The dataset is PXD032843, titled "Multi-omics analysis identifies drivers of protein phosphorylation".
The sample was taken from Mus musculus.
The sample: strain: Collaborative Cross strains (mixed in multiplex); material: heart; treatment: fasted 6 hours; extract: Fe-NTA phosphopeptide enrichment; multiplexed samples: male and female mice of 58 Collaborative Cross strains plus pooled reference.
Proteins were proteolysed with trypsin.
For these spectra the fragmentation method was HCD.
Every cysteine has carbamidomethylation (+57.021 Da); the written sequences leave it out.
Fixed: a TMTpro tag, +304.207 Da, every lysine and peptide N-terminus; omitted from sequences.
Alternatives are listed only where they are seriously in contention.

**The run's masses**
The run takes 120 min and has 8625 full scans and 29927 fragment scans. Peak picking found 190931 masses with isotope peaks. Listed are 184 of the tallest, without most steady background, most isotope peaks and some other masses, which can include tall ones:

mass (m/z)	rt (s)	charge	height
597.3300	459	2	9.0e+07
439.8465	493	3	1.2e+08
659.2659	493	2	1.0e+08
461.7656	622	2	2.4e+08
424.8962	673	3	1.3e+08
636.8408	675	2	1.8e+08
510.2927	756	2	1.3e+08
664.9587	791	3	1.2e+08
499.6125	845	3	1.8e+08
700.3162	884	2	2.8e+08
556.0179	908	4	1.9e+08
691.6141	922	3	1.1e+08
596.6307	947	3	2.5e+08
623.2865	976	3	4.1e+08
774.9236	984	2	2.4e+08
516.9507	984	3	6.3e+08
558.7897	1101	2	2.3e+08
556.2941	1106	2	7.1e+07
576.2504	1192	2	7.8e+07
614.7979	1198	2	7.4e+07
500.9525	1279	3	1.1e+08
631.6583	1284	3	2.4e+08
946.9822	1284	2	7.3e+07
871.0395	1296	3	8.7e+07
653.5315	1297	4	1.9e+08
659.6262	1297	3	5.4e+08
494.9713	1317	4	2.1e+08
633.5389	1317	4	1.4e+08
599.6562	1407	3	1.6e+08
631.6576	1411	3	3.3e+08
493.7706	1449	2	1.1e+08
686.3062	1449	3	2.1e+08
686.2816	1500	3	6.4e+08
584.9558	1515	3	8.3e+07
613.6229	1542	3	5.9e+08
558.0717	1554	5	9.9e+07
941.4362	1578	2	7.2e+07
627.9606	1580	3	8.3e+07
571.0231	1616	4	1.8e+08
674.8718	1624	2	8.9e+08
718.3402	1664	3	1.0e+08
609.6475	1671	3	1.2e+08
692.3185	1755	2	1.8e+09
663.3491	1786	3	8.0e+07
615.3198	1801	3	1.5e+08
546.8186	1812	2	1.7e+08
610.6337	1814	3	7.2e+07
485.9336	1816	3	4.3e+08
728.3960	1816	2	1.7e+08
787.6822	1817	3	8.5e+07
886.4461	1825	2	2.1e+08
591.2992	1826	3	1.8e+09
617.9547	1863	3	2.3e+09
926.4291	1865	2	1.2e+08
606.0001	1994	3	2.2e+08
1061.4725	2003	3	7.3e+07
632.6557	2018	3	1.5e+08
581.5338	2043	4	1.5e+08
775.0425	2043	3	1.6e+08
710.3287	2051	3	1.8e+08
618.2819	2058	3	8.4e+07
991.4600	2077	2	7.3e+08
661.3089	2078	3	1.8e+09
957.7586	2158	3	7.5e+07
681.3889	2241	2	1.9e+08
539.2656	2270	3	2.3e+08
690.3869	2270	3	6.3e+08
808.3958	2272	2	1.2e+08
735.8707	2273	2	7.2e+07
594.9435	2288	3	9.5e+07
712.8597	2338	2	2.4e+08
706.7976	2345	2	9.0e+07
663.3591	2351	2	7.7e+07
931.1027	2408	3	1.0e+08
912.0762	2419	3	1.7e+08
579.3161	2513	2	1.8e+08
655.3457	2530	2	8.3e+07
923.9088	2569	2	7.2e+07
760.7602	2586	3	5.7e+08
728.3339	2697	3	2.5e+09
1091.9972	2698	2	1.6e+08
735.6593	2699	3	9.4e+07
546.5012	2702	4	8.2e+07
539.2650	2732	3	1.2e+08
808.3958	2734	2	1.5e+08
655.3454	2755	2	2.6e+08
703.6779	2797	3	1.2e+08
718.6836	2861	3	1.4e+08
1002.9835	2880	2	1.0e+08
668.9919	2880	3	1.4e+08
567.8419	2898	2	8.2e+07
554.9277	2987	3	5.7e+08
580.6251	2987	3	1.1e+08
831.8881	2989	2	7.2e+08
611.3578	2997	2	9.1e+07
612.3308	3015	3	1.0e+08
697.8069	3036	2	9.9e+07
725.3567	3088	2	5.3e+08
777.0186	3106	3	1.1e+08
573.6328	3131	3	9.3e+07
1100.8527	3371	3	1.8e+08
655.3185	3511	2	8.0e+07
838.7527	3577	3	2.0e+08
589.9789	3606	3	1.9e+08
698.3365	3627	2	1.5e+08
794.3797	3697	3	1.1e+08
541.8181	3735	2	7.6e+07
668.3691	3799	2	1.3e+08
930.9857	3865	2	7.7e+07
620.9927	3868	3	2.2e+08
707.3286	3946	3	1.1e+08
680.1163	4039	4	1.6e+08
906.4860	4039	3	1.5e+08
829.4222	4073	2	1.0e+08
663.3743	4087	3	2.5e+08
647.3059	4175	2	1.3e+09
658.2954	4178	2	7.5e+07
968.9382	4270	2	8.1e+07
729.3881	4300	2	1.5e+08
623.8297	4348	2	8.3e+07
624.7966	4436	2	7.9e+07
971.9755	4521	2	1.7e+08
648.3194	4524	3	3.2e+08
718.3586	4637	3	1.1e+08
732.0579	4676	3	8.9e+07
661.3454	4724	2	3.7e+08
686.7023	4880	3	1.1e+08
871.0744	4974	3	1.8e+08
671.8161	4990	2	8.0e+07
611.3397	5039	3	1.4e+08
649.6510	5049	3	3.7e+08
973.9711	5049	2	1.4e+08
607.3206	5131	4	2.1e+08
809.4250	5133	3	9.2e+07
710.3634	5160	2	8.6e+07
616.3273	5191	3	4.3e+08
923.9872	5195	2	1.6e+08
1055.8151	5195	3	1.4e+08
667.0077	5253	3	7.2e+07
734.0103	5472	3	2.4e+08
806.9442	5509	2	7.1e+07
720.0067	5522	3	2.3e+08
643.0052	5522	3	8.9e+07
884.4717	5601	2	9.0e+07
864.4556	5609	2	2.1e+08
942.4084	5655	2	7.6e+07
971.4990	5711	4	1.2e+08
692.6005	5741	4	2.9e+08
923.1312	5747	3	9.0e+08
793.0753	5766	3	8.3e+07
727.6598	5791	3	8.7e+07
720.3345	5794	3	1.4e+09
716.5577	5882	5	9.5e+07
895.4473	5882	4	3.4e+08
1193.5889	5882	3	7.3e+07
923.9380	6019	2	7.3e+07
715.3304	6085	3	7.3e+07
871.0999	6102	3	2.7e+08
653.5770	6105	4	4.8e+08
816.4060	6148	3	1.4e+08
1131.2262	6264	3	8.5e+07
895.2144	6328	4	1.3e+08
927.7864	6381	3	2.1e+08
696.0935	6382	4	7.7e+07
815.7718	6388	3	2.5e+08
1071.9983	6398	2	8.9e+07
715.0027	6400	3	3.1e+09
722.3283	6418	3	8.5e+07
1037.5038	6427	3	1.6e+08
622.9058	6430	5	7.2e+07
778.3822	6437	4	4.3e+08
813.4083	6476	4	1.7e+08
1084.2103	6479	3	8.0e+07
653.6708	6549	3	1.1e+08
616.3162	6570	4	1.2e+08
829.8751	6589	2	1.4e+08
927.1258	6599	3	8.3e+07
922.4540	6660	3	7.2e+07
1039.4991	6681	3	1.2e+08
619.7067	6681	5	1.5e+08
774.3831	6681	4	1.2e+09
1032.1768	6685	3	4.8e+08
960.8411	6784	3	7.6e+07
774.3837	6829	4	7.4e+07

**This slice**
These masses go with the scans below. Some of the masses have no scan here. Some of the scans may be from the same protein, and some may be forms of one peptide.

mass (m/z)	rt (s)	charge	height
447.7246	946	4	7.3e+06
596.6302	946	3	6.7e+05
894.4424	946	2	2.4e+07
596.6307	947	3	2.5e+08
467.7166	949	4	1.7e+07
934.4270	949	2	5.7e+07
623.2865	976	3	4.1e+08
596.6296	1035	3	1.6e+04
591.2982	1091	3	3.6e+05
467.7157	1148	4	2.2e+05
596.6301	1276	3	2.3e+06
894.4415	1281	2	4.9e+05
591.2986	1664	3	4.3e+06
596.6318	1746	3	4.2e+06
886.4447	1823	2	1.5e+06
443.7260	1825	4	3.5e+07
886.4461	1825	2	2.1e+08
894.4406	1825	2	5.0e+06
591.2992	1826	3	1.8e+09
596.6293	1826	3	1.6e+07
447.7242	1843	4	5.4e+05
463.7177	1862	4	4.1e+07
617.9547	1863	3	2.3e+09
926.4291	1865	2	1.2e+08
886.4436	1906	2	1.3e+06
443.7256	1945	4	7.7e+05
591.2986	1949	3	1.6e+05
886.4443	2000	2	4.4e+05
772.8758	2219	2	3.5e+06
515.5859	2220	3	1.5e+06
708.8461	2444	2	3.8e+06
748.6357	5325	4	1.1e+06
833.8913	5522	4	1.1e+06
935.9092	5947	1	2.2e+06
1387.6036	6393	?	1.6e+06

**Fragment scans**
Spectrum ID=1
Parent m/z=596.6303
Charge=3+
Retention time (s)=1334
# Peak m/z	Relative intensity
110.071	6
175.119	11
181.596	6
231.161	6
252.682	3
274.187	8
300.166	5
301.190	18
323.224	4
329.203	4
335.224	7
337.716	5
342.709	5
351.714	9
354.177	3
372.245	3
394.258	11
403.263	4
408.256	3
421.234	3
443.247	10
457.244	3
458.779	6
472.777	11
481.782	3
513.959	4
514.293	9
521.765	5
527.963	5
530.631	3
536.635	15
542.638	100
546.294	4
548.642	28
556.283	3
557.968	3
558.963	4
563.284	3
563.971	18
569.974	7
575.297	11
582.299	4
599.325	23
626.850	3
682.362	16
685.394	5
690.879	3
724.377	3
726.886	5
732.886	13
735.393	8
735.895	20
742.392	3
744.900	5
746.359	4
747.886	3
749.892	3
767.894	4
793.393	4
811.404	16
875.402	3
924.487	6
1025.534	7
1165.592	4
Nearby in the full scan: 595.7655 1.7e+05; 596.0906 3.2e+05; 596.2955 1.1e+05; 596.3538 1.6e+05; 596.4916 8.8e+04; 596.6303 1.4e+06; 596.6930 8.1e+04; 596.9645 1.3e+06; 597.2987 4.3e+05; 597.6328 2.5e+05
Top candidate: RAS[Phospho]TIEM[Oxidation]PQQAR
Chance of being right: 95%
Not ruled out: nothing close
From: Phospholamban (Pln, P61014)
Peak labels: 175.119 is y1+ +R | 599.325 is y5+ | 300.166 is y5++ | 746.359 is y6+ +M[Oxidation] | 875.402 is y7+ +E | 231.161 is b1++ +R | 457.244 is b5++ | 521.765 is b6++ +E | 582.299 is y5-NH3+ | 682.362 is y6-CH4SO+ | 811.404 is y7-CH4SO+ | 924.487 is y8-CH4SO+ | 1025.534 is y9-CH4SO+ | 301.190 is b3-H3PO4++ | 351.714 is b4-H3PO4++ | 408.256 is b5-H3PO4++ | 472.777 is b6-H3PO4++ | 546.294 is b7-H3PO4++ | 563.971 is prec-H3PO4+++ | 575.297 is prec-CH4SO+++ | 354.177 is PQQ internal

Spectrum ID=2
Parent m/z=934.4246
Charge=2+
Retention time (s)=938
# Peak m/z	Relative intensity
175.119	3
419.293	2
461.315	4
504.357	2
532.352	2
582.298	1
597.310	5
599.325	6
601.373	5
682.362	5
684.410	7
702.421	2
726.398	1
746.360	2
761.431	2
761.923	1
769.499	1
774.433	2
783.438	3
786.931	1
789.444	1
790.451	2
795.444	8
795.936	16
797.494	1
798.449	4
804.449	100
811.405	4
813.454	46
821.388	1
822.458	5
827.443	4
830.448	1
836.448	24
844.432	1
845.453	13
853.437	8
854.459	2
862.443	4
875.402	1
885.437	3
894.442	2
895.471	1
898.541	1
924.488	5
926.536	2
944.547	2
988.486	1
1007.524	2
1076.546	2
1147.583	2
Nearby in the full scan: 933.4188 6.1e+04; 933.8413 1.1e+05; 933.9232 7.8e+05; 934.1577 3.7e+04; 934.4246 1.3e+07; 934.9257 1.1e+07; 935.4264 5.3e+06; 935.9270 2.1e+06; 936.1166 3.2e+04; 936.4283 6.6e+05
Compared with scan 1, this peptide measures about 79.97 Da heavier. Recurring here: scan 1's y1+, y5+, y6+ and y7+.
Top candidate: RAS[Phospho]T[Phospho]IEM[Oxidation]PQQAR
Chance of being right: 90%
Not ruled out: nothing close
From: Phospholamban (Pln, P61014)
Peak labels: 175.119 is y1+ +R | 599.325 is y5+ | 746.360 is y6+ +M[Oxidation] | 875.402 is y7+ +E | 988.486 is y8+ +I | 461.315 is b1+ +R | 532.352 is b2+ +A | 582.298 is y5-NH3+ | 682.362 is y6-CH4SO+ | 811.405 is y7-CH4SO+ | 924.488 is y8-CH4SO+ | 601.373 is b3-H3PO4+ | 895.471 is b5-H3PO4+ | 504.357 is a2+ | 885.437 is prec-H3PO4++

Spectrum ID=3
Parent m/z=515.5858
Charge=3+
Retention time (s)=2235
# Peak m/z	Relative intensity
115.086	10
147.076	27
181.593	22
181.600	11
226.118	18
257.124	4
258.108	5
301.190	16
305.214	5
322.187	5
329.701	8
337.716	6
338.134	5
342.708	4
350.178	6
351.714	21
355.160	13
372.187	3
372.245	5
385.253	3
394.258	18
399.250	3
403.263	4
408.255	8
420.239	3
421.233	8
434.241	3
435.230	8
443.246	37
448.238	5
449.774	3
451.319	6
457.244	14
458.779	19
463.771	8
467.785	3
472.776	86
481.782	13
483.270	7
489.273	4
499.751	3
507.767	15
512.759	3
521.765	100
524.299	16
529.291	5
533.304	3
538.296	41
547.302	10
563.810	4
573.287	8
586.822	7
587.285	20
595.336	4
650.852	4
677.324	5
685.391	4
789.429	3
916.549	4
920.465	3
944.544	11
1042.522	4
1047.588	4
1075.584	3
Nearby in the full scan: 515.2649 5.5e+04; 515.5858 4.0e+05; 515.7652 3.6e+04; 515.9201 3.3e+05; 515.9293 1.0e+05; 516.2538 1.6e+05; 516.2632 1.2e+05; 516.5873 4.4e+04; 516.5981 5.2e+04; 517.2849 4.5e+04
Top candidate: RAS[Phospho]TIEMPQQ
Chance of being right: 98%
Not ruled out: nothing close
From: Phospholamban (Pln, P61014)
Peak labels: 147.076 is y1+ +Q | 372.187 is y3+ +PQ | 350.178 is b3++ +RAS[Phospho] | 457.244 is b5++ +TI | 1042.522 is b6+ +E | 521.765 is b6++ | 587.285 is b7++ +M | 257.124 is y2-H2O+ | 258.108 is y2-NH3+ | 355.160 is y3-NH3+ | 301.190 is b3-H3PO4++ | 351.714 is b4-H3PO4++ | 408.255 is b5-H3PO4++ | 448.238 is b5-H2O++ | 944.544 is b6-H3PO4+ | 472.776 is b6-H3PO4++ | 512.759 is b6-H2O++ | 1075.584 is b7-H3PO4+ | 538.296 is b7-H3PO4++ | 586.822 is b8-H3PO4++ | 650.852 is b9-H3PO4++ | 226.118 is PQ internal | 305.214 is tag ion

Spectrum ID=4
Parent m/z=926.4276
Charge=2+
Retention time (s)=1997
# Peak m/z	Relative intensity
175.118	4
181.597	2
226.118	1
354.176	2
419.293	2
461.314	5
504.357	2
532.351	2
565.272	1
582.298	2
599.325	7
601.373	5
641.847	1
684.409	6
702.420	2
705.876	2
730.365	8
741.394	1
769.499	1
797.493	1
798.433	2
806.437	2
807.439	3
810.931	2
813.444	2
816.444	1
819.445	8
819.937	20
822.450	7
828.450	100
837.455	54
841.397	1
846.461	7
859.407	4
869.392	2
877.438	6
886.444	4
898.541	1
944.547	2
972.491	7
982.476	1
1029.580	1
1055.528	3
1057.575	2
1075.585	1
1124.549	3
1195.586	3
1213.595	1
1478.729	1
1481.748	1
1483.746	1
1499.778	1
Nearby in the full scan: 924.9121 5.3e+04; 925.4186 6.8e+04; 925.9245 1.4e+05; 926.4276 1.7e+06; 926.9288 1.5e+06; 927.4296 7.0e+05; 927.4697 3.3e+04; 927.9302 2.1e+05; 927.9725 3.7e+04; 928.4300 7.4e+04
Against scan 2, this peptide measures about 15.99 Da lighter. Shared peaks include that scan's b1+, b2+, y1+ and y5+. Shifted by that mass: scan 2's y6+ to 730.365, y7+ to 859.407, y8+ to 972.491.
Top candidate: RAS[Phospho]T[Phospho]IEMPQQAR
Chance of being right: 99%
Not ruled out: nothing close
From: Phospholamban (Pln, P61014)
Peak labels: 175.118 is y1+ +R | 599.325 is y5+ | 730.365 is y6+ +M | 859.407 is y7+ +E | 972.491 is y8+ +I | 461.314 is b1+ +R | 532.351 is b2+ +A | 582.298 is y5-NH3+ | 841.397 is y7-H2O+ | 1055.528 is y9-H3PO4+ | 601.373 is b3-H3PO4+ | 504.357 is a2+ | 877.438 is prec-H3PO4++

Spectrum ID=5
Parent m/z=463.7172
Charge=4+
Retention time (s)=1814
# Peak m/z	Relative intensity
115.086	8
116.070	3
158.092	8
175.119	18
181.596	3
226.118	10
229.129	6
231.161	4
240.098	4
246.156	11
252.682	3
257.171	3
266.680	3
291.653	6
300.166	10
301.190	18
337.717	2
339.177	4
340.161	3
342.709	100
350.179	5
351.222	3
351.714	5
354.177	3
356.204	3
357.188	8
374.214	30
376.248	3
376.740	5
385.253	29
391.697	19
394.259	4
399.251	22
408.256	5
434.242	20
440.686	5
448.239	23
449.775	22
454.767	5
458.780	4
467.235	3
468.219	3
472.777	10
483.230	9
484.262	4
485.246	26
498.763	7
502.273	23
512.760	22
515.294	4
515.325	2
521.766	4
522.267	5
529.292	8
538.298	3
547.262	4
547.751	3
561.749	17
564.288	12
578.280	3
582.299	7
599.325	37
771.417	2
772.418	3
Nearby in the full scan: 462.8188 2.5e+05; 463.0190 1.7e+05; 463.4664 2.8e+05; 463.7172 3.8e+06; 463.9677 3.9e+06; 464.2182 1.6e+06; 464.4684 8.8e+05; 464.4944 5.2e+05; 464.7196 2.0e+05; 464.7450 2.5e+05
Against scan 1, this peptide measures about 63.97 Da heavier. Recurring here: that scan's b1++, y1+, y5+ and y5++.
Top candidate: RAS[Phospho]T[Phospho]IEMPQQAR
Chance of being right: 99%
Not ruled out: nothing close
From: Phospholamban (Pln, P61014)
Peak labels: 175.119 is y1+ +R | 246.156 is y2+ +A | 374.214 is y3+ +Q | 502.273 is y4+ +Q | 599.325 is y5+ +P | 300.166 is y5++ | 231.161 is b1++ +R | 266.680 is b2++ +A | 350.179 is b3++ +S[Phospho] | 440.686 is b4++ +T[Phospho] | 561.749 is b6++ +IE | 158.092 is y1-NH3+ | 229.129 is y2-NH3+ | 356.204 is y3-H2O+ | 357.188 is y3-NH3+ | 484.262 is y4-H2O+ | 485.246 is y4-NH3+ | 582.299 is y5-NH3+ | 291.653 is y5-NH3++ | 515.325 is b2-NH3+ | 301.190 is b3-H3PO4++ | 391.697 is b4-H3PO4++ | 448.239 is b5-H3PO4++ | 512.760 is b6-H3PO4++ | 578.280 is b7-H3PO4++ | 226.118 is PQ internal | 354.177 is PQQ internal

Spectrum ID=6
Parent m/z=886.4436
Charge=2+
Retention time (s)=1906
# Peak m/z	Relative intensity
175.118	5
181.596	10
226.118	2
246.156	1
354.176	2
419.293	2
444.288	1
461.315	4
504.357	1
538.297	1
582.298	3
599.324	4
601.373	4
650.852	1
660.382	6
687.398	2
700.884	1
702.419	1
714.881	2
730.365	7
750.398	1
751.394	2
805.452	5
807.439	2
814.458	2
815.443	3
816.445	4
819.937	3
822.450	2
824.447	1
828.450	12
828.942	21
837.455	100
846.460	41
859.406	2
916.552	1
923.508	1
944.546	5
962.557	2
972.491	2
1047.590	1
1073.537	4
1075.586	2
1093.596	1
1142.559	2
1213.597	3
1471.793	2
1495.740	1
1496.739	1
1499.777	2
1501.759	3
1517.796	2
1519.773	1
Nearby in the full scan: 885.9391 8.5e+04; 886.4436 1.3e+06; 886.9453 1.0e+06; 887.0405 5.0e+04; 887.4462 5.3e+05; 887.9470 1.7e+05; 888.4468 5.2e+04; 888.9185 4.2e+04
Compared with scan 5, this peptide measures about 79.97 Da lighter. The peaks in common include that scan's y1+, y2+ and y5+.
Top candidate: RAS[Phospho]TIEMPQQAR
Chance of being right: 98%
Not ruled out: nothing close
From: Phospholamban (Pln, P61014)
Peak labels: 175.118 is y1+ +R | 246.156 is y2+ +A | 599.324 is y5+ +PQQ | 730.365 is y6+ +M | 859.406 is y7+ +E | 972.491 is y8+ +I | 1073.537 is y9+ +T | 461.315 is b1+ +R | 582.298 is y5-NH3+ | 1142.559 is y10-H3PO4+ | 1213.597 is y11-H3PO4+ | 601.373 is b3-H3PO4+ | 702.419 is b4-H3PO4+ | 944.546 is b6-H3PO4+ | 1075.586 is b7-H3PO4+ | 538.297 is b7-H3PO4++ | 650.852 is b9-H3PO4++ | 714.881 is b10-H3PO4++ | 750.398 is b11-H3PO4++ | 504.357 is a2+ | 837.455 is prec-H3PO4++ | 226.118 is PQ internal | 354.176 is PQQ internal

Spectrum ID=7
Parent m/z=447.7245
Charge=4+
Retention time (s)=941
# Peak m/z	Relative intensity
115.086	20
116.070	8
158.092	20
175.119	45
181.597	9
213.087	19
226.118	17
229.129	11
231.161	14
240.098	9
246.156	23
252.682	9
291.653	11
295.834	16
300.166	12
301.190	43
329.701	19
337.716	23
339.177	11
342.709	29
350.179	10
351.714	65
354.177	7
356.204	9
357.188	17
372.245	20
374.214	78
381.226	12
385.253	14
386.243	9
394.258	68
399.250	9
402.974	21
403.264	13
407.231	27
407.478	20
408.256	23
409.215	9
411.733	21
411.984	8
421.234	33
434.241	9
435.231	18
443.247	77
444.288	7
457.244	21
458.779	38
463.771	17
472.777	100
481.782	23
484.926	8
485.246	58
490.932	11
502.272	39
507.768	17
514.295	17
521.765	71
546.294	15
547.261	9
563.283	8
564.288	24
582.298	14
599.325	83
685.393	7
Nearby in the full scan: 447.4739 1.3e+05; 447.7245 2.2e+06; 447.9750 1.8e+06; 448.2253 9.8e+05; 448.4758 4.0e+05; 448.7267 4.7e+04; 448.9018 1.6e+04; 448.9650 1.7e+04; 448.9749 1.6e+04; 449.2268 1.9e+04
Same neutral mass as scan 1, in a different charge state, but 7 min earlier. Recurring here: that scan's b1++, b5++, b6++, y1+, y5+ and y5++.
Top candidate: RAS[Phospho]TIEM[Oxidation]PQQAR
Chance of being right: 98%
Not ruled out: nothing close
From: Phospholamban (Pln, P61014)
Peak labels: 175.119 is y1+ +R | 246.156 is y2+ +A | 374.214 is y3+ +Q | 502.272 is y4+ +Q | 599.325 is y5+ +P | 300.166 is y5++ | 231.161 is b1++ +R | 350.179 is b3++ +AS[Phospho] | 457.244 is b5++ +TI | 521.765 is b6++ +E | 158.092 is y1-NH3+ | 229.129 is y2-NH3+ | 356.204 is y3-H2O+ | 357.188 is y3-NH3+ | 485.246 is y4-NH3+ | 582.298 is y5-NH3+ | 291.653 is y5-NH3++ | 301.190 is b3-H3PO4++ | 351.714 is b4-H3PO4++ | 408.256 is b5-H3PO4++ | 472.777 is b6-H3PO4++ | 546.294 is b7-H3PO4++ | 226.118 is PQ internal | 354.177 is PQQ internal

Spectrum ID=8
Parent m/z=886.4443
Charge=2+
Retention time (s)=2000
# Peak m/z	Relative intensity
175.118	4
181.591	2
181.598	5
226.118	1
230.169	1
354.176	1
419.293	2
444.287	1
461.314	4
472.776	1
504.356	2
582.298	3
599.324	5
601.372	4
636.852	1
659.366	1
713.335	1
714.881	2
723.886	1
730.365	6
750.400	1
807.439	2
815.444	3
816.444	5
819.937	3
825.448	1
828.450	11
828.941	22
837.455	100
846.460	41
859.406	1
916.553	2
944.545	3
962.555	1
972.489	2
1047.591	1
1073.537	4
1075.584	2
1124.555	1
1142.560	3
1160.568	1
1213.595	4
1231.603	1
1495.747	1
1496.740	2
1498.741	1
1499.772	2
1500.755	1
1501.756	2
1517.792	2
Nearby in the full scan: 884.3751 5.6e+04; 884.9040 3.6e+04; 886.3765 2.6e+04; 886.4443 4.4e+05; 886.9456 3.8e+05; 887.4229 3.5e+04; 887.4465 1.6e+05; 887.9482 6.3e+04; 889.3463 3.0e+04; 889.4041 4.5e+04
Same precursor as scan 6, but 2 min later. Recurring here: that scan's b1+, y1+, y5+, y6+, y7+, y8+ and y9+.
Top candidate: RAS[Phospho]TIEMPQQAR
Chance of being right: 98%
Not ruled out: nothing close
From: Phospholamban (Pln, P61014)
Peak labels: 175.118 is y1+ +R | 599.324 is y5+ | 730.365 is y6+ +M | 859.406 is y7+ +E | 972.489 is y8+ +I | 1073.537 is y9+ +T | 461.314 is b1+ +R | 582.298 is y5-NH3+ | 713.335 is y6-NH3+ | 1142.560 is y10-H3PO4+ | 1213.595 is y11-H3PO4+ | 601.372 is b3-H3PO4+ | 944.545 is b6-H3PO4+ | 472.776 is b6-H3PO4++ | 1075.584 is b7-H3PO4+ | 714.881 is b10-H3PO4++ | 750.400 is b11-H3PO4++ | 504.356 is a2+ | 837.455 is prec-H3PO4++ | 226.118 is PQ internal | 354.176 is PQQ internal

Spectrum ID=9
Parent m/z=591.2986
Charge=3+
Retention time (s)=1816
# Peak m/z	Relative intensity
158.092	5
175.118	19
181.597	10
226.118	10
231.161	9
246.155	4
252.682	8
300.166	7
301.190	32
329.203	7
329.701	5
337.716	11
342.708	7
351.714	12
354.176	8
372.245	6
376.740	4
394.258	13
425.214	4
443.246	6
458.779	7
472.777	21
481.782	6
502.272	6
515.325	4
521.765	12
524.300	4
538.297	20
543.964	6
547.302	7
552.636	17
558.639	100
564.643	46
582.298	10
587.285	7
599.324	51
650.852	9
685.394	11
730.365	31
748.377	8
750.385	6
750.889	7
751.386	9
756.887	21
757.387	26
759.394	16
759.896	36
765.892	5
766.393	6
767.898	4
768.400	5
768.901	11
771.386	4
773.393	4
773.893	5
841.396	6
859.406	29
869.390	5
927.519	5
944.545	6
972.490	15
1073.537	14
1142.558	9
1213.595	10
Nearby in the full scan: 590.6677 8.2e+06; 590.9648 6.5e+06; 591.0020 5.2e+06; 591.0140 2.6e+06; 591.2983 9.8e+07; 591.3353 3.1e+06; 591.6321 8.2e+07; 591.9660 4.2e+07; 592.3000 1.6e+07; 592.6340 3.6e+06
Same neutral mass as scan 8, in a different charge state, but 3 min earlier. The peaks in common include scan 8's y1+, y5+, y6+, y7+, y8+ and y9+.
Top candidate: RAS[Phospho]TIEMPQQAR
Chance of being right: 99%
Not ruled out: nothing close
From: Phospholamban (Pln, P61014)
Peak labels: 175.118 is y1+ +R | 246.155 is y2+ +A | 502.272 is y4+ +QQ | 599.324 is y5+ +P | 300.166 is y5++ | 730.365 is y6+ +M | 859.406 is y7+ +E | 972.490 is y8+ +I | 1073.537 is y9+ +T | 231.161 is b1++ +R | 521.765 is b6++ | 587.285 is b7++ +M | 158.092 is y1-NH3+ | 582.298 is y5-NH3+ | 841.396 is y7-H2O+ | 1142.558 is y10-H3PO4+ | 1213.595 is y11-H3PO4+ | 515.325 is b2-NH3+ | 301.190 is b3-H3PO4++ | 351.714 is b4-H3PO4++ | 944.545 is b6-H3PO4+ | 472.777 is b6-H3PO4++ | 538.297 is b7-H3PO4++ | 650.852 is b9-H3PO4++ | 558.639 is prec-H3PO4+++ | 226.118 is PQ internal | 354.176 is PQQ internal | 425.214 is PQQA internal

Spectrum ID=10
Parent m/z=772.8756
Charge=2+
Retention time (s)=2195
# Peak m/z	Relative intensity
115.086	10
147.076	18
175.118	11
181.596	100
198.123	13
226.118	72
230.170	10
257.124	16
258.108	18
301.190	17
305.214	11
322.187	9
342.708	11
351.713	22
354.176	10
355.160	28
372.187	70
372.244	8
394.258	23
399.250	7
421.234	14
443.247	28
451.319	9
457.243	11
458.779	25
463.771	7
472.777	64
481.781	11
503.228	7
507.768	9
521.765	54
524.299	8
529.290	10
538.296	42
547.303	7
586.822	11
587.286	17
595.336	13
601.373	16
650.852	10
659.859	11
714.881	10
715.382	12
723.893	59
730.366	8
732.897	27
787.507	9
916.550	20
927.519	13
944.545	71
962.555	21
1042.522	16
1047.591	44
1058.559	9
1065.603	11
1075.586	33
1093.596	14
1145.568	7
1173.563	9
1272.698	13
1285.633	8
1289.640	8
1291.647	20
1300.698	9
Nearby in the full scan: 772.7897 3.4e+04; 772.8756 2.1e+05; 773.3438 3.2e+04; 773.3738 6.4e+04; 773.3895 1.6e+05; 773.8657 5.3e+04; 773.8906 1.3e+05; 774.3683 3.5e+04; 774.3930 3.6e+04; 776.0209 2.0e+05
Same neutral mass as scan 3, in a different charge state. The peaks in common include scan 3's b5++, b6+, b6++, b7++, y1+ and y3+.
Top candidate: RAS[Phospho]TIEMPQQ
Chance of being right: 95%
Not ruled out: nothing close
From: Phospholamban (Pln, P61014)
Peak labels: 147.076 is y1+ +Q | 372.187 is y3+ +PQ | 503.228 is y4+ +M | 457.243 is b5++ | 1042.522 is b6+ +E | 521.765 is b6++ | 1173.563 is b7+ +M | 587.286 is b7++ | 257.124 is y2-H2O+ | 258.108 is y2-NH3+ | 354.176 is y3-H2O+ | 355.160 is y3-NH3+ | 601.373 is b3-H3PO4+ | 944.545 is b6-H3PO4+ | 472.777 is b6-H3PO4++ | 1075.586 is b7-H3PO4+ | 538.296 is b7-H3PO4++ | 586.822 is b8-H3PO4++ | 1300.698 is b9-H3PO4+ | 650.852 is b9-H3PO4++ | 1145.568 is a7+ | 723.893 is prec-H3PO4++ | 198.123 is PQ-CO internal | 226.118 is PQ internal | 305.214 is tag ion

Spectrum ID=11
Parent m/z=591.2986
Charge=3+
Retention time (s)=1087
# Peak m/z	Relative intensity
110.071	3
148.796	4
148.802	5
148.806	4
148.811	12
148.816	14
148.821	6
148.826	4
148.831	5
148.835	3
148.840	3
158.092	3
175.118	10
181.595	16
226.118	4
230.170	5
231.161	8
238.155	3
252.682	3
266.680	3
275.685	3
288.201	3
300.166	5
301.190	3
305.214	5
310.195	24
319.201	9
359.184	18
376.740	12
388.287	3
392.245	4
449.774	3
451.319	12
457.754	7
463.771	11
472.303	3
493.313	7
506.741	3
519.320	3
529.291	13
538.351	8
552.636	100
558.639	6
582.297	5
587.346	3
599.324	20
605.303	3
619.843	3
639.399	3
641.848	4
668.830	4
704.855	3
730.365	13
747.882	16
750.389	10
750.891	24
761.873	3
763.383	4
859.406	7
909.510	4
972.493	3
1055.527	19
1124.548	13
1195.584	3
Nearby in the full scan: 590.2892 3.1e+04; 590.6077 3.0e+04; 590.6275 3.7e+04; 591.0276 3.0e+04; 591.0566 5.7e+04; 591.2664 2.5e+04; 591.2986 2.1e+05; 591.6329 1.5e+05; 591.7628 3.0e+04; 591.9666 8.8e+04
The same precursor as scan 9, but 12 min earlier. A modification may sit on another residue here, which would move the fragments between the two sites. Recurring here: that scan's b1++, y1+, y5+, y5++, y6+, y7+ and y8+.
Top candidate: RAST[Phospho]IEMPQQAR
Chance of being right: 60%
Not ruled out: RAS[Phospho]TIEMPQQAR (confidence 40%)
The peaks do not settle the modification site.
From: Phospholamban (Pln, P61014)
Peak labels (first sequence): 175.118 is y1+ +R | 599.324 is y5+ | 300.166 is y5++ | 730.365 is y6+ +M | 859.406 is y7+ +E | 972.493 is y8+ +I | 231.161 is b1++ +R | 266.680 is b2++ +A | 310.195 is b3++ +S | 158.092 is y1-NH3+ | 582.297 is y5-NH3+ | 1055.527 is y9-H3PO4+ | 301.190 is b3-H2O++ | 558.639 is prec-H3PO4+++ | 305.214 is tag ion

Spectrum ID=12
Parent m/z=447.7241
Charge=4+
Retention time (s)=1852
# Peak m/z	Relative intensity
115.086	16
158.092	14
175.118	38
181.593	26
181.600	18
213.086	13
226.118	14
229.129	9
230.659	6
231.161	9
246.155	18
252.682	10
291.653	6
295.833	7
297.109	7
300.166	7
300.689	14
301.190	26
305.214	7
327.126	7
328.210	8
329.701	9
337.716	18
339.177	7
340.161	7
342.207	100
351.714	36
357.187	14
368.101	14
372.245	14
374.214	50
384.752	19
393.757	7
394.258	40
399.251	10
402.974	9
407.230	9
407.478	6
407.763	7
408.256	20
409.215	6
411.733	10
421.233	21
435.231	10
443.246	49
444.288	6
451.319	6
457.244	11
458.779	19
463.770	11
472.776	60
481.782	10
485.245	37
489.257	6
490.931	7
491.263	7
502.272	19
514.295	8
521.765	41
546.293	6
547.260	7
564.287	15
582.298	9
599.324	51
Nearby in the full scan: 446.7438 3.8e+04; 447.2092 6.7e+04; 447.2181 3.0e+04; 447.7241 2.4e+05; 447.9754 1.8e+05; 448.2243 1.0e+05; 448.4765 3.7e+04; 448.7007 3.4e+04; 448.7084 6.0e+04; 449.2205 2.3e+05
The same precursor as scan 7, but 15 min later. The peaks in common include that scan's b5++, b6++, y1+, y2+, y3+, y4+, y5+ and y5++.
Top candidate: RAS[Phospho]TIEM[Oxidation]PQQAR
Chance of being right: 90%
Not ruled out: RAST[Phospho]IEM[Oxidation]PQQAR (confidence 5%)
The peaks do not settle the modification site.
From: Phospholamban (Pln, P61014)
Peak labels (first sequence): 175.118 is y1+ +R | 246.155 is y2+ +A | 374.214 is y3+ +Q | 502.272 is y4+ +Q | 599.324 is y5+ +P | 300.166 is y5++ | 231.161 is b1++ +R | 457.244 is b5++ | 521.765 is b6++ +E | 158.092 is y1-NH3+ | 229.129 is y2-NH3+ | 357.187 is y3-NH3+ | 485.245 is y4-NH3+ | 582.298 is y5-NH3+ | 291.653 is y5-NH3++ | 301.190 is b3-H3PO4++ | 351.714 is b4-H3PO4++ | 408.256 is b5-H3PO4++ | 472.776 is b6-H3PO4++ | 546.293 is b7-H3PO4++ | 226.118 is PQ internal | 305.214 is tag ion

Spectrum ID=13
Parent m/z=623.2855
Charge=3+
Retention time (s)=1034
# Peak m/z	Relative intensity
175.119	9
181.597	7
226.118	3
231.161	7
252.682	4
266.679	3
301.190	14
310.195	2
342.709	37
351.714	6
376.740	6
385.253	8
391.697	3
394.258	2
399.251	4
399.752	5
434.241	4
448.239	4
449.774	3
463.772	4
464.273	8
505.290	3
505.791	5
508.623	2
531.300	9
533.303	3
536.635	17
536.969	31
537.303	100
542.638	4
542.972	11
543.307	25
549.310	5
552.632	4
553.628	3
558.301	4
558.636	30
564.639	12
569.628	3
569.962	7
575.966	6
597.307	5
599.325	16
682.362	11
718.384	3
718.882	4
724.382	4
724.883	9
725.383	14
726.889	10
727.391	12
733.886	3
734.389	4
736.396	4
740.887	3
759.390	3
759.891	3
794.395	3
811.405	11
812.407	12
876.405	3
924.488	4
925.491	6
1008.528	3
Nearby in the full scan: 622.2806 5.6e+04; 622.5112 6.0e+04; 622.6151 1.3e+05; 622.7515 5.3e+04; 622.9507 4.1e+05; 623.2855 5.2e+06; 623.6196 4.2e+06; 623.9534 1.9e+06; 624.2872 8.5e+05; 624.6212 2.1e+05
Compared with scan 1, this peptide measures about 79.97 Da heavier. Recurring here: that scan's b1++, y1+ and y5+.
Top candidate: RAS[Phospho]T[Phospho]IEM[Oxidation]PQQAR
Chance of being right: 90%
Not ruled out: nothing close
From: Phospholamban (Pln, P61014)
Peak labels: 175.119 is y1+ +R | 599.325 is y5+ | 231.161 is b1++ +R | 266.679 is b2++ +A | 682.362 is y6-CH4SO+ | 811.405 is y7-CH4SO+ | 924.488 is y8-CH4SO+ | 301.190 is b3-H3PO4++ | 391.697 is b4-H3PO4++ | 448.239 is b5-H3PO4++ | 812.407 is y7-CH4SO+ M+1

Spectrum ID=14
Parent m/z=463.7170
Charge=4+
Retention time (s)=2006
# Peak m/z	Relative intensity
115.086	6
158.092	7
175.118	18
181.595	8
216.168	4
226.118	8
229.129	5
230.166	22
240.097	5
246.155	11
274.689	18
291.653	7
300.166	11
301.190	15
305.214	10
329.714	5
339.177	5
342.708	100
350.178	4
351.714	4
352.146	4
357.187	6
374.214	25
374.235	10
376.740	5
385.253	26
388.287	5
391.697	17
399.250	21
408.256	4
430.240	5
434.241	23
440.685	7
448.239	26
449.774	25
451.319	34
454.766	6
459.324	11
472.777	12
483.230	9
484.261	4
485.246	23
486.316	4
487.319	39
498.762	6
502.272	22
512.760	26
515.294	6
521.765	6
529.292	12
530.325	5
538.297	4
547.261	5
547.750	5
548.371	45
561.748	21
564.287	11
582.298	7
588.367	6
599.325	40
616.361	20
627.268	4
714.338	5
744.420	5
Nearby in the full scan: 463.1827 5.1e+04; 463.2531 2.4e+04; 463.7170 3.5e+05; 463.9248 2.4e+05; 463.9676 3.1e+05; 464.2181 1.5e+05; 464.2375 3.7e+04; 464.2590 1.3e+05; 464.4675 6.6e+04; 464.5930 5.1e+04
The same precursor as scan 5, but 3 min later. Shared peaks include that scan's b4++, b6++, y1+, y2+, y3+, y4+, y5+ and y5++.
Top candidate: RAS[Phospho]T[Phospho]IEMPQQAR
Chance of being right: 99%
Not ruled out: nothing close
From: Phospholamban (Pln, P61014)
Peak labels: 175.118 is y1+ +R | 246.155 is y2+ +A | 374.214 is y3+ +Q | 502.272 is y4+ +Q | 599.325 is y5+ +P | 300.166 is y5++ | 350.178 is b3++ +RAS[Phospho] | 440.685 is b4++ +T[Phospho] | 561.748 is b6++ +IE | 627.268 is b7++ +M | 158.092 is y1-NH3+ | 229.129 is y2-NH3+ | 357.187 is y3-NH3+ | 484.261 is y4-H2O+ | 485.246 is y4-NH3+ | 582.298 is y5-NH3+ | 291.653 is y5-NH3++ | 301.190 is b3-H3PO4++ | 391.697 is b4-H3PO4++ | 448.239 is b5-H3PO4++ | 512.760 is b6-H3PO4++ | 305.214 is tag ion

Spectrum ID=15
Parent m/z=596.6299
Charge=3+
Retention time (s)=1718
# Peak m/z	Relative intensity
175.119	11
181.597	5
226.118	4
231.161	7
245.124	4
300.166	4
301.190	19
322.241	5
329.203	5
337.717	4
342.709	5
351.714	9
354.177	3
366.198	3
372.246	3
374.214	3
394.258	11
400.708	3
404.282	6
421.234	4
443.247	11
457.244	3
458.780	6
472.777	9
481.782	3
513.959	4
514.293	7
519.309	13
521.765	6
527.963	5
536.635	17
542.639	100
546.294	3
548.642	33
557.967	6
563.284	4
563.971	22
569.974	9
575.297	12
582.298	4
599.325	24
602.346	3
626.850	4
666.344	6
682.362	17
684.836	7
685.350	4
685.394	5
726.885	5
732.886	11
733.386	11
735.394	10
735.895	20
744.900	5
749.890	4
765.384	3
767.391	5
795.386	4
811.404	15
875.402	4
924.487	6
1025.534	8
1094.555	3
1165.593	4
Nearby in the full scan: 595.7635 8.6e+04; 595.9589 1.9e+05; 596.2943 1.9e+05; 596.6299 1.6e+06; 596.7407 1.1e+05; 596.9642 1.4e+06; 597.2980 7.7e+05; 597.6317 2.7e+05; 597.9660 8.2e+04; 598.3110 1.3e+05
The same neutral mass as scan 12, at another charge, but 2 min earlier. Shared peaks include that scan's b1++, b5++, b6++, y1+, y3+, y5+ and y5++.
Top candidate: RAS[Phospho]TIEM[Oxidation]PQQAR
Chance of being right: 95%
Not ruled out: nothing close
From: Phospholamban (Pln, P61014)
Peak labels: 175.119 is y1+ +R | 374.214 is y3+ +QA | 599.325 is y5+ +PQ | 300.166 is y5++ | 875.402 is y7+ +EM[Oxidation] | 231.161 is b1++ +R | 457.244 is b5++ | 521.765 is b6++ +E | 582.298 is y5-NH3+ | 682.362 is y6-CH4SO+ | 811.404 is y7-CH4SO+ | 924.487 is y8-CH4SO+ | 1025.534 is y9-CH4SO+ | 301.190 is b3-H3PO4++ | 351.714 is b4-H3PO4++ | 472.777 is b6-H3PO4++ | 546.294 is b7-H3PO4++ | 563.971 is prec-H3PO4+++ | 575.297 is prec-CH4SO+++ | 354.177 is PQQ internal

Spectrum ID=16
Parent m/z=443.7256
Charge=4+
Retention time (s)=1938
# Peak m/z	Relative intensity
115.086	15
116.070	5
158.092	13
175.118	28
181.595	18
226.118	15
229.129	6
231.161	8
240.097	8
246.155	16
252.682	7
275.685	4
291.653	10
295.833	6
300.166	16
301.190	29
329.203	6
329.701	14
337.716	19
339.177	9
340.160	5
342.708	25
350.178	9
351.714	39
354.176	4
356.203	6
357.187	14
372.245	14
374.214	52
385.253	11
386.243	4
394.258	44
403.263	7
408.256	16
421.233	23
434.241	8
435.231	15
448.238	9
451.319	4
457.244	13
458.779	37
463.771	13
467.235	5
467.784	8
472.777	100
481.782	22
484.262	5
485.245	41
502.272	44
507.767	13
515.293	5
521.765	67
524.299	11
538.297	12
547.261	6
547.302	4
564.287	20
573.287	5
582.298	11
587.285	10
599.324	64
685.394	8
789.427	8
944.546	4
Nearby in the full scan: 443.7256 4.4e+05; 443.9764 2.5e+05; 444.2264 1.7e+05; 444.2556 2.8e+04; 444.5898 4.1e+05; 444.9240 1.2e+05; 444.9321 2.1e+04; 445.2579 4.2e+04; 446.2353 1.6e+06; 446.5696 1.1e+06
The same neutral mass as scan 6, in a different charge state. Recurring here: that scan's y1+, y2+ and y5+.
Top candidate: RAS[Phospho]TIEMPQQAR
Chance of being right: 95%
Not ruled out: nothing close
From: Phospholamban (Pln, P61014)
Peak labels: 175.118 is y1+ +R | 246.155 is y2+ +A | 374.214 is y3+ +Q | 502.272 is y4+ +Q | 599.324 is y5+ +P | 300.166 is y5++ | 231.161 is b1++ +R | 350.178 is b3++ +AS[Phospho] | 457.244 is b5++ +TI | 521.765 is b6++ +E | 587.285 is b7++ +M | 158.092 is y1-NH3+ | 229.129 is y2-NH3+ | 356.203 is y3-H2O+ | 357.187 is y3-NH3+ | 484.262 is y4-H2O+ | 485.245 is y4-NH3+ | 582.298 is y5-NH3+ | 291.653 is y5-NH3++ | 301.190 is b3-H3PO4++ | 351.714 is b4-H3PO4++ | 408.256 is b5-H3PO4++ | 448.238 is b5-H2O++ | 944.546 is b6-H3PO4+ | 472.777 is b6-H3PO4++ | 538.297 is b7-H3PO4++ | 226.118 is PQ internal | 354.176 is PQQ internal

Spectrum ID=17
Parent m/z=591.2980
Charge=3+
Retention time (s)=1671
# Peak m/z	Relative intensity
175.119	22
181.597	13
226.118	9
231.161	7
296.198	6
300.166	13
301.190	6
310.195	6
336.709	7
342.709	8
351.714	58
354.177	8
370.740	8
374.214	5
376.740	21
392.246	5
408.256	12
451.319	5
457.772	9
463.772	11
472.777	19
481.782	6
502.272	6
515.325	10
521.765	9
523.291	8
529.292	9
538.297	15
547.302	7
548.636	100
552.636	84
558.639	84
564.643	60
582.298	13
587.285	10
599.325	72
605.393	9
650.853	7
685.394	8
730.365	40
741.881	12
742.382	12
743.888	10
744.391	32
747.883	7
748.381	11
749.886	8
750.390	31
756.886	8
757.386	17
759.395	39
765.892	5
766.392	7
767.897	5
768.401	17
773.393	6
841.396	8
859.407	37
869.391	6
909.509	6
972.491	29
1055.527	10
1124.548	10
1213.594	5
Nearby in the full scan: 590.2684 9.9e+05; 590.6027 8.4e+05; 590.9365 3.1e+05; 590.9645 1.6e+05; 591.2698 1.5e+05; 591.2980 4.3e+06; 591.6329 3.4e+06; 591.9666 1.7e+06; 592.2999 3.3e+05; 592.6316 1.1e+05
The same neutral mass as scan 6, in a different charge state, but 4 min earlier. A modification may sit on another residue here, which would move the fragments between the two sites. The peaks in common include scan 6's y1+, y5+, y6+, y7+ and y8+.
Top candidate: RAST[Phospho]IEMPQQAR
Chance of being right: 80%
Not ruled out: RAS[Phospho]TIEMPQQAR (confidence 20%)
The peaks do not settle the modification site.
From: Phospholamban (Pln, P61014)
Peak labels (first sequence): 175.119 is y1+ +R | 374.214 is y3+ +QA | 502.272 is y4+ +Q | 599.325 is y5+ +P | 300.166 is y5++ | 730.365 is y6+ +M | 859.407 is y7+ +E | 972.491 is y8+ +I | 231.161 is b1++ +R | 310.195 is b3++ +AS | 521.765 is b6++ +T[Phospho]IE | 587.285 is b7++ +M | 582.298 is y5-NH3+ | 841.396 is y7-H2O+ | 1055.527 is y9-H3PO4+ | 1213.594 is y11-H3PO4+ | 515.325 is b2-NH3+ | 301.190 is b3-H2O++ | 351.714 is b4-H3PO4++ | 408.256 is b5-H3PO4++ | 472.777 is b6-H3PO4++ | 538.297 is b7-H3PO4++ | 650.853 is b9-H3PO4++ | 558.639 is prec-H3PO4+++ | 226.118 is PQ internal | 354.177 is PQQ internal

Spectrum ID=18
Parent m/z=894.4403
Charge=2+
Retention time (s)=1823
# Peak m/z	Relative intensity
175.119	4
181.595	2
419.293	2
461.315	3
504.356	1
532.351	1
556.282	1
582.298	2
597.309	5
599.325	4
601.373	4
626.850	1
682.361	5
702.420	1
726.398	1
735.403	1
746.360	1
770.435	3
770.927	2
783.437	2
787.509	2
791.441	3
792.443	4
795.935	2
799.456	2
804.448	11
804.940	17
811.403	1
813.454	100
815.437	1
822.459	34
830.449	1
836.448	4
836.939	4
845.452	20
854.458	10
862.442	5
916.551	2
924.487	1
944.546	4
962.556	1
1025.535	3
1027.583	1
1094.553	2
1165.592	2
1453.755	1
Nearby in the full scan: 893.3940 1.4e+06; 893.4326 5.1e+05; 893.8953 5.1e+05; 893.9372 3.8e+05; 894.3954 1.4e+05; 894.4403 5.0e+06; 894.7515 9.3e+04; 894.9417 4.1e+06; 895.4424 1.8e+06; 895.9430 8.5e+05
The same neutral mass as scan 1, in a different charge state, but 8 min later. Recurring here: that scan's y1+, y5+ and y6+.
Top candidate: RAS[Phospho]TIEM[Oxidation]PQQAR
Chance of being right: 85%
Not ruled out: RAST[Phospho]IEM[Oxidation]PQQAR (confidence 15%)
The peaks do not settle the modification site.
From: Phospholamban (Pln, P61014)
Peak labels (first sequence): 175.119 is y1+ +R | 599.325 is y5+ | 746.360 is y6+ +M[Oxidation] | 461.315 is b1+ +R | 532.351 is b2+ +A | 582.298 is y5-NH3+ | 682.361 is y6-CH4SO+ | 811.403 is y7-CH4SO+ | 924.487 is y8-CH4SO+ | 1025.535 is y9-CH4SO+ | 601.373 is b3-H3PO4+ | 702.420 is b4-H3PO4+ | 944.546 is b6-H3PO4+ | 504.356 is a2+ | 845.452 is prec-H3PO4++ | 862.442 is prec-CH4SO++

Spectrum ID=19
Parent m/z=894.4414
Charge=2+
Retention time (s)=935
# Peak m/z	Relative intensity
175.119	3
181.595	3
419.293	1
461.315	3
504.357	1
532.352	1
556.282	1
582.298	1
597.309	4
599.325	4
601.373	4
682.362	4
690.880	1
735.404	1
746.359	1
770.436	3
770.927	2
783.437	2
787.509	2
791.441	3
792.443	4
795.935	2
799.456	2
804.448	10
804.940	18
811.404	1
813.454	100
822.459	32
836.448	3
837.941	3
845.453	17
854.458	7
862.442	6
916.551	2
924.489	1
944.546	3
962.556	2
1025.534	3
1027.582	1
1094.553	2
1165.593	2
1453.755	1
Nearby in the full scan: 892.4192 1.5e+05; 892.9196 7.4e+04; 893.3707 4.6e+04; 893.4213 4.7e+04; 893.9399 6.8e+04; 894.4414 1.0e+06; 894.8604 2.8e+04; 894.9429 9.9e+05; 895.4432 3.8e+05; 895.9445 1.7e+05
The same neutral mass as scan 1, at another charge, but 7 min earlier. Shared peaks include scan 1's y1+, y5+ and y6+.
Top candidate: RAS[Phospho]TIEM[Oxidation]PQQAR
Chance of being right: 85%
Not ruled out: RAST[Phospho]IEM[Oxidation]PQQAR (confidence 5%)
The peaks do not settle the modification site.
From: Phospholamban (Pln, P61014)
Peak labels (first sequence): 175.119 is y1+ +R | 599.325 is y5+ | 746.359 is y6+ +M[Oxidation] | 461.315 is b1+ +R | 532.352 is b2+ +A | 582.298 is y5-NH3+ | 682.362 is y6-CH4SO+ | 811.404 is y7-CH4SO+ | 924.489 is y8-CH4SO+ | 1025.534 is y9-CH4SO+ | 601.373 is b3-H3PO4+ | 944.546 is b6-H3PO4+ | 504.357 is a2+ | 845.453 is prec-H3PO4++ | 862.442 is prec-CH4SO++

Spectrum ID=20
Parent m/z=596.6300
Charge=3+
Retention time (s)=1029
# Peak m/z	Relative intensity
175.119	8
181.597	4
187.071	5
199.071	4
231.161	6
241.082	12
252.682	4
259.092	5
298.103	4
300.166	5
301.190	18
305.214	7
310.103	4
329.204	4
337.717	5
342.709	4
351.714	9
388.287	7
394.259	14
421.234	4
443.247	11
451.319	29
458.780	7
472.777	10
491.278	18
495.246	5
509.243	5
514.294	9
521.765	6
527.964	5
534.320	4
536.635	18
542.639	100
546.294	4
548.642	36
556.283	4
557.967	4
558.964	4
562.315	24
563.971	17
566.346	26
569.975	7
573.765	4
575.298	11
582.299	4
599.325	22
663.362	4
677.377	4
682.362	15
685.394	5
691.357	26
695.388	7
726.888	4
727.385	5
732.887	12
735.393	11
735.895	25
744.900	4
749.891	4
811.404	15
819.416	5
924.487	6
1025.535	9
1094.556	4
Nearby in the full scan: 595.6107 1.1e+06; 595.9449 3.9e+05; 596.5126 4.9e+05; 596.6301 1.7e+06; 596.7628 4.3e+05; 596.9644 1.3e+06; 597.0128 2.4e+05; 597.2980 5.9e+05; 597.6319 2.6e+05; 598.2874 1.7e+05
Same precursor as scan 15, but 11 min earlier. The peaks in common include scan 15's b1++, b6++, y1+, y5+ and y5++.
Top candidate: RAS[Phospho]TIEM[Oxidation]PQQAR
Chance of being right: 95%
Not ruled out: RAST[Phospho]IEM[Oxidation]PQQAR (confidence 5%)
The peaks do not settle the modification site.
From: Phospholamban (Pln, P61014)
Peak labels (first sequence): 175.119 is y1+ +R | 599.325 is y5+ | 300.166 is y5++ | 231.161 is b1++ +R | 521.765 is b6++ | 582.299 is y5-NH3+ | 682.362 is y6-CH4SO+ | 811.404 is y7-CH4SO+ | 924.487 is y8-CH4SO+ | 1025.535 is y9-CH4SO+ | 301.190 is b3-H3PO4++ | 351.714 is b4-H3PO4++ | 472.777 is b6-H3PO4++ | 546.294 is b7-H3PO4++ | 563.971 is prec-H3PO4+++ | 575.298 is prec-CH4SO+++ | 305.214 is tag ion

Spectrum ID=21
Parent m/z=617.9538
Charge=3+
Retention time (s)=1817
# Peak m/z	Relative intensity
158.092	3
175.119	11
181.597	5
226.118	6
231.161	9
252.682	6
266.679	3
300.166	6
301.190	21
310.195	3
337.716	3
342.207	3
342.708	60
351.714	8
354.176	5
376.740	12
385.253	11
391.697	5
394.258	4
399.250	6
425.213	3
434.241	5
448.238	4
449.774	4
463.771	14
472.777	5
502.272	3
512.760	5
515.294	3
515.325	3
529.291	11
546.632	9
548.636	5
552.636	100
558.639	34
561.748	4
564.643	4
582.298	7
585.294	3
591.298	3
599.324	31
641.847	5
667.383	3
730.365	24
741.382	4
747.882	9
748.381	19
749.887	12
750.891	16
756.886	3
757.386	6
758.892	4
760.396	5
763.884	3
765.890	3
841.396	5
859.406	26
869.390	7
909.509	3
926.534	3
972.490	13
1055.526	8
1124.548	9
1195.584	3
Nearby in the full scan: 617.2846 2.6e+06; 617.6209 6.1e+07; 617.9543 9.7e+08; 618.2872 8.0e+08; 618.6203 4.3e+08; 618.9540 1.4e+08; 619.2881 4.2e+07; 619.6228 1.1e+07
The same neutral mass as scan 5, in a different charge state and at about the same time. Recurring here: scan 5's b1++, b2++, b6++, y1+, y4+, y5+ and y5++.
Top candidate: RAS[Phospho]T[Phospho]IEMPQQAR
Chance of being right: 99%
Not ruled out: nothing close
From: Phospholamban (Pln, P61014)
Peak labels: 175.119 is y1+ +R | 502.272 is y4+ +QQA | 599.324 is y5+ +P | 300.166 is y5++ | 730.365 is y6+ +M | 859.406 is y7+ +E | 972.490 is y8+ +I | 231.161 is b1++ +R | 266.679 is b2++ +A | 561.748 is b6++ | 158.092 is y1-NH3+ | 582.298 is y5-NH3+ | 841.396 is y7-H2O+ | 1055.526 is y9-H3PO4+ | 515.325 is b2-NH3+ | 301.190 is b3-H3PO4++ | 391.697 is b4-H3PO4++ | 448.238 is b5-H3PO4++ | 512.760 is b6-H3PO4++ | 585.294 is prec-H3PO4+++ | 354.176 is PQQ internal | 425.213 is PQQA internal

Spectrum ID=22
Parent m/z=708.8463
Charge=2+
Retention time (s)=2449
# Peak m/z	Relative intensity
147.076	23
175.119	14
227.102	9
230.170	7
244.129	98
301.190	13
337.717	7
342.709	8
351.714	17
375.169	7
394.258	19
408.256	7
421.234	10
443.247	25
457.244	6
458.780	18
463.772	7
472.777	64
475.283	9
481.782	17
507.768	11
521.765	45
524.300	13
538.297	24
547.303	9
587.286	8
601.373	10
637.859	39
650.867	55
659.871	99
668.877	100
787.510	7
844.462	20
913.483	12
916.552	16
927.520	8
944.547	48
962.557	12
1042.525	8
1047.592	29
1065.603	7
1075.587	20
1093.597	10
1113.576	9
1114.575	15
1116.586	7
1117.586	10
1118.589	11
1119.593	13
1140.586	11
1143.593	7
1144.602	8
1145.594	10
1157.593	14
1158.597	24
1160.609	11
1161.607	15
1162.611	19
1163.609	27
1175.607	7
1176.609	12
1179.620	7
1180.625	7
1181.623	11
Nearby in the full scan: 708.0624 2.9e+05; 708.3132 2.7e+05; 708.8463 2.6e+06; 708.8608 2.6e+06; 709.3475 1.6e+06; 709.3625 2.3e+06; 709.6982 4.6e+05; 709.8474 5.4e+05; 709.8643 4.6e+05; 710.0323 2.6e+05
Compared with scan 3, the neutral mass is about 128.06 Da lighter. Shared peaks include that scan's b5++, b6+, b6++, b7++ and y1+. Shifted by that mass: that scan's y3+ to 244.129 (y2+ here).
Top candidate: RAS[Phospho]TIEMPQ
Chance of being right: 95%
Not ruled out: nothing close
From: Phospholamban (Pln, P61014)
Peak labels: 147.076 is y1+ +Q | 244.129 is y2+ +P | 375.169 is y3+ +M | 913.483 is b5+ | 457.244 is b5++ | 1042.525 is b6+ +E | 521.765 is b6++ | 587.286 is b7++ +M | 227.102 is y2-NH3+ | 601.373 is b3-H3PO4+ | 351.714 is b4-H3PO4++ | 408.256 is b5-H3PO4++ | 944.547 is b6-H3PO4+ | 472.777 is b6-H3PO4++ | 1075.587 is b7-H3PO4+ | 538.297 is b7-H3PO4++

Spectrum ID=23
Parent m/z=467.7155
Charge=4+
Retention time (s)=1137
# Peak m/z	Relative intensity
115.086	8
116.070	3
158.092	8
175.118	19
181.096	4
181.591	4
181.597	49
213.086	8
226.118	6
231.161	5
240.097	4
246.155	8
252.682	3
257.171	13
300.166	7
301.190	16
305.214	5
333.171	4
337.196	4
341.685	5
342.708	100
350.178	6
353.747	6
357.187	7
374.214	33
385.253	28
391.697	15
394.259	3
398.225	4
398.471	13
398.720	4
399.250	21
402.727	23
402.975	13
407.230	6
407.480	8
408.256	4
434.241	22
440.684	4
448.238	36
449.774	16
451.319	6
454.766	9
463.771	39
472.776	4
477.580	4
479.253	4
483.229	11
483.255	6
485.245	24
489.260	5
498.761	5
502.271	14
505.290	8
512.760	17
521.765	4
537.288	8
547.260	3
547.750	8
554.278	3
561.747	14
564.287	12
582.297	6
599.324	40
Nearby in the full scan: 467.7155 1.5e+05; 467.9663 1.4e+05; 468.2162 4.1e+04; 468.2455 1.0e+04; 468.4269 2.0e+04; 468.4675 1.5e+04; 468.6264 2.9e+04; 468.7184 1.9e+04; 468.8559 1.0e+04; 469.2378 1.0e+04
Same neutral mass as scan 13, in a different charge state, but 2 min later. The peaks in common include scan 13's b1++, y1+ and y5+.
Top candidate: RAS[Phospho]T[Phospho]IEM[Oxidation]PQQAR
Chance of being right: 99%
Not ruled out: nothing close
From: Phospholamban (Pln, P61014)
Peak labels: 175.118 is y1+ +R | 246.155 is y2+ +A | 374.214 is y3+ +Q | 502.271 is y4+ +Q | 599.324 is y5+ +P | 300.166 is y5++ | 231.161 is b1++ +R | 350.178 is b3++ +AS[Phospho] | 440.684 is b4++ +T[Phospho] | 561.747 is b6++ +IE | 158.092 is y1-NH3+ | 357.187 is y3-NH3+ | 485.245 is y4-NH3+ | 582.297 is y5-NH3+ | 301.190 is b3-H3PO4++ | 391.697 is b4-H3PO4++ | 448.238 is b5-H3PO4++ | 512.760 is b6-H3PO4++ | 305.214 is tag ion

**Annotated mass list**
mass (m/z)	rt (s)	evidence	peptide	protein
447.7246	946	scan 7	RAS[Phospho]TIEM[Oxidation]PQQAR	Pln
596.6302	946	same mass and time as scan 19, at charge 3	RAS[Phospho]TIEM[Oxidation]PQQAR (site uncertain)	Pln
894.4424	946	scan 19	RAS[Phospho]TIEM[Oxidation]PQQAR (site uncertain)	Pln
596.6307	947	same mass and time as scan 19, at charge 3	RAS[Phospho]TIEM[Oxidation]PQQAR (site uncertain)	Pln
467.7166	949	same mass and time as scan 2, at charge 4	RAS[Phospho]T[Phospho]IEM[Oxidation]PQQAR	Pln
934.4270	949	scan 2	RAS[Phospho]T[Phospho]IEM[Oxidation]PQQAR	Pln
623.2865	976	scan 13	RAS[Phospho]T[Phospho]IEM[Oxidation]PQQAR	Pln
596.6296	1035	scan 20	RAS[Phospho]TIEM[Oxidation]PQQAR (site uncertain)	Pln
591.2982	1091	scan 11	RAST[Phospho]IEMPQQAR (site uncertain)	Pln
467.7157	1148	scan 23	RAS[Phospho]T[Phospho]IEM[Oxidation]PQQAR	Pln
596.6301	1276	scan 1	RAS[Phospho]TIEM[Oxidation]PQQAR	Pln
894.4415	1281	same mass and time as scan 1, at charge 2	RAS[Phospho]TIEM[Oxidation]PQQAR	Pln
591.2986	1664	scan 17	RAST[Phospho]IEMPQQAR (site uncertain)	Pln
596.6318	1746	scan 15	RAS[Phospho]TIEM[Oxidation]PQQAR	Pln
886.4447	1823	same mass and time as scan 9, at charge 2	RAS[Phospho]TIEMPQQAR	Pln
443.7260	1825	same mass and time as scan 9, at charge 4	RAS[Phospho]TIEMPQQAR	Pln
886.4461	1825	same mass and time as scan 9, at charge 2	RAS[Phospho]TIEMPQQAR	Pln
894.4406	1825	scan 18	RAS[Phospho]TIEM[Oxidation]PQQAR (site uncertain)	Pln
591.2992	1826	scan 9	RAS[Phospho]TIEMPQQAR	Pln
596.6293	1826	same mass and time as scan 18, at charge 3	RAS[Phospho]TIEM[Oxidation]PQQAR (site uncertain)	Pln
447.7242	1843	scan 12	RAS[Phospho]TIEM[Oxidation]PQQAR (site uncertain)	Pln
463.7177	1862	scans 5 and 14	RAS[Phospho]T[Phospho]IEMPQQAR	Pln
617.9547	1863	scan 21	RAS[Phospho]T[Phospho]IEMPQQAR	Pln
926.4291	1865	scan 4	RAS[Phospho]T[Phospho]IEMPQQAR	Pln
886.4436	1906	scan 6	RAS[Phospho]TIEMPQQAR	Pln
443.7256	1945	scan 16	RAS[Phospho]TIEMPQQAR	Pln
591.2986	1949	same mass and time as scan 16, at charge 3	RAS[Phospho]TIEMPQQAR	Pln
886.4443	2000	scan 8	RAS[Phospho]TIEMPQQAR	Pln
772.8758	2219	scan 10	RAS[Phospho]TIEMPQQ	Pln
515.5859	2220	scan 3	RAS[Phospho]TIEMPQQ	Pln
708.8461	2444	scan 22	RAS[Phospho]TIEMPQ	Pln
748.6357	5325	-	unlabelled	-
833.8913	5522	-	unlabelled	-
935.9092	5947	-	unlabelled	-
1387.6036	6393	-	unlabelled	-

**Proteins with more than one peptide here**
- Scans 1, 2, 3, 4, 5, 6, 7, 8, 9, 10, 11, 12, 13, 14, 15, 16, 17, 18, 19, 20, 21, 22 and 23: 3 peptides of Phospholamban (Pln, P61014). These scans cover residues 14-25 of its 52 residues.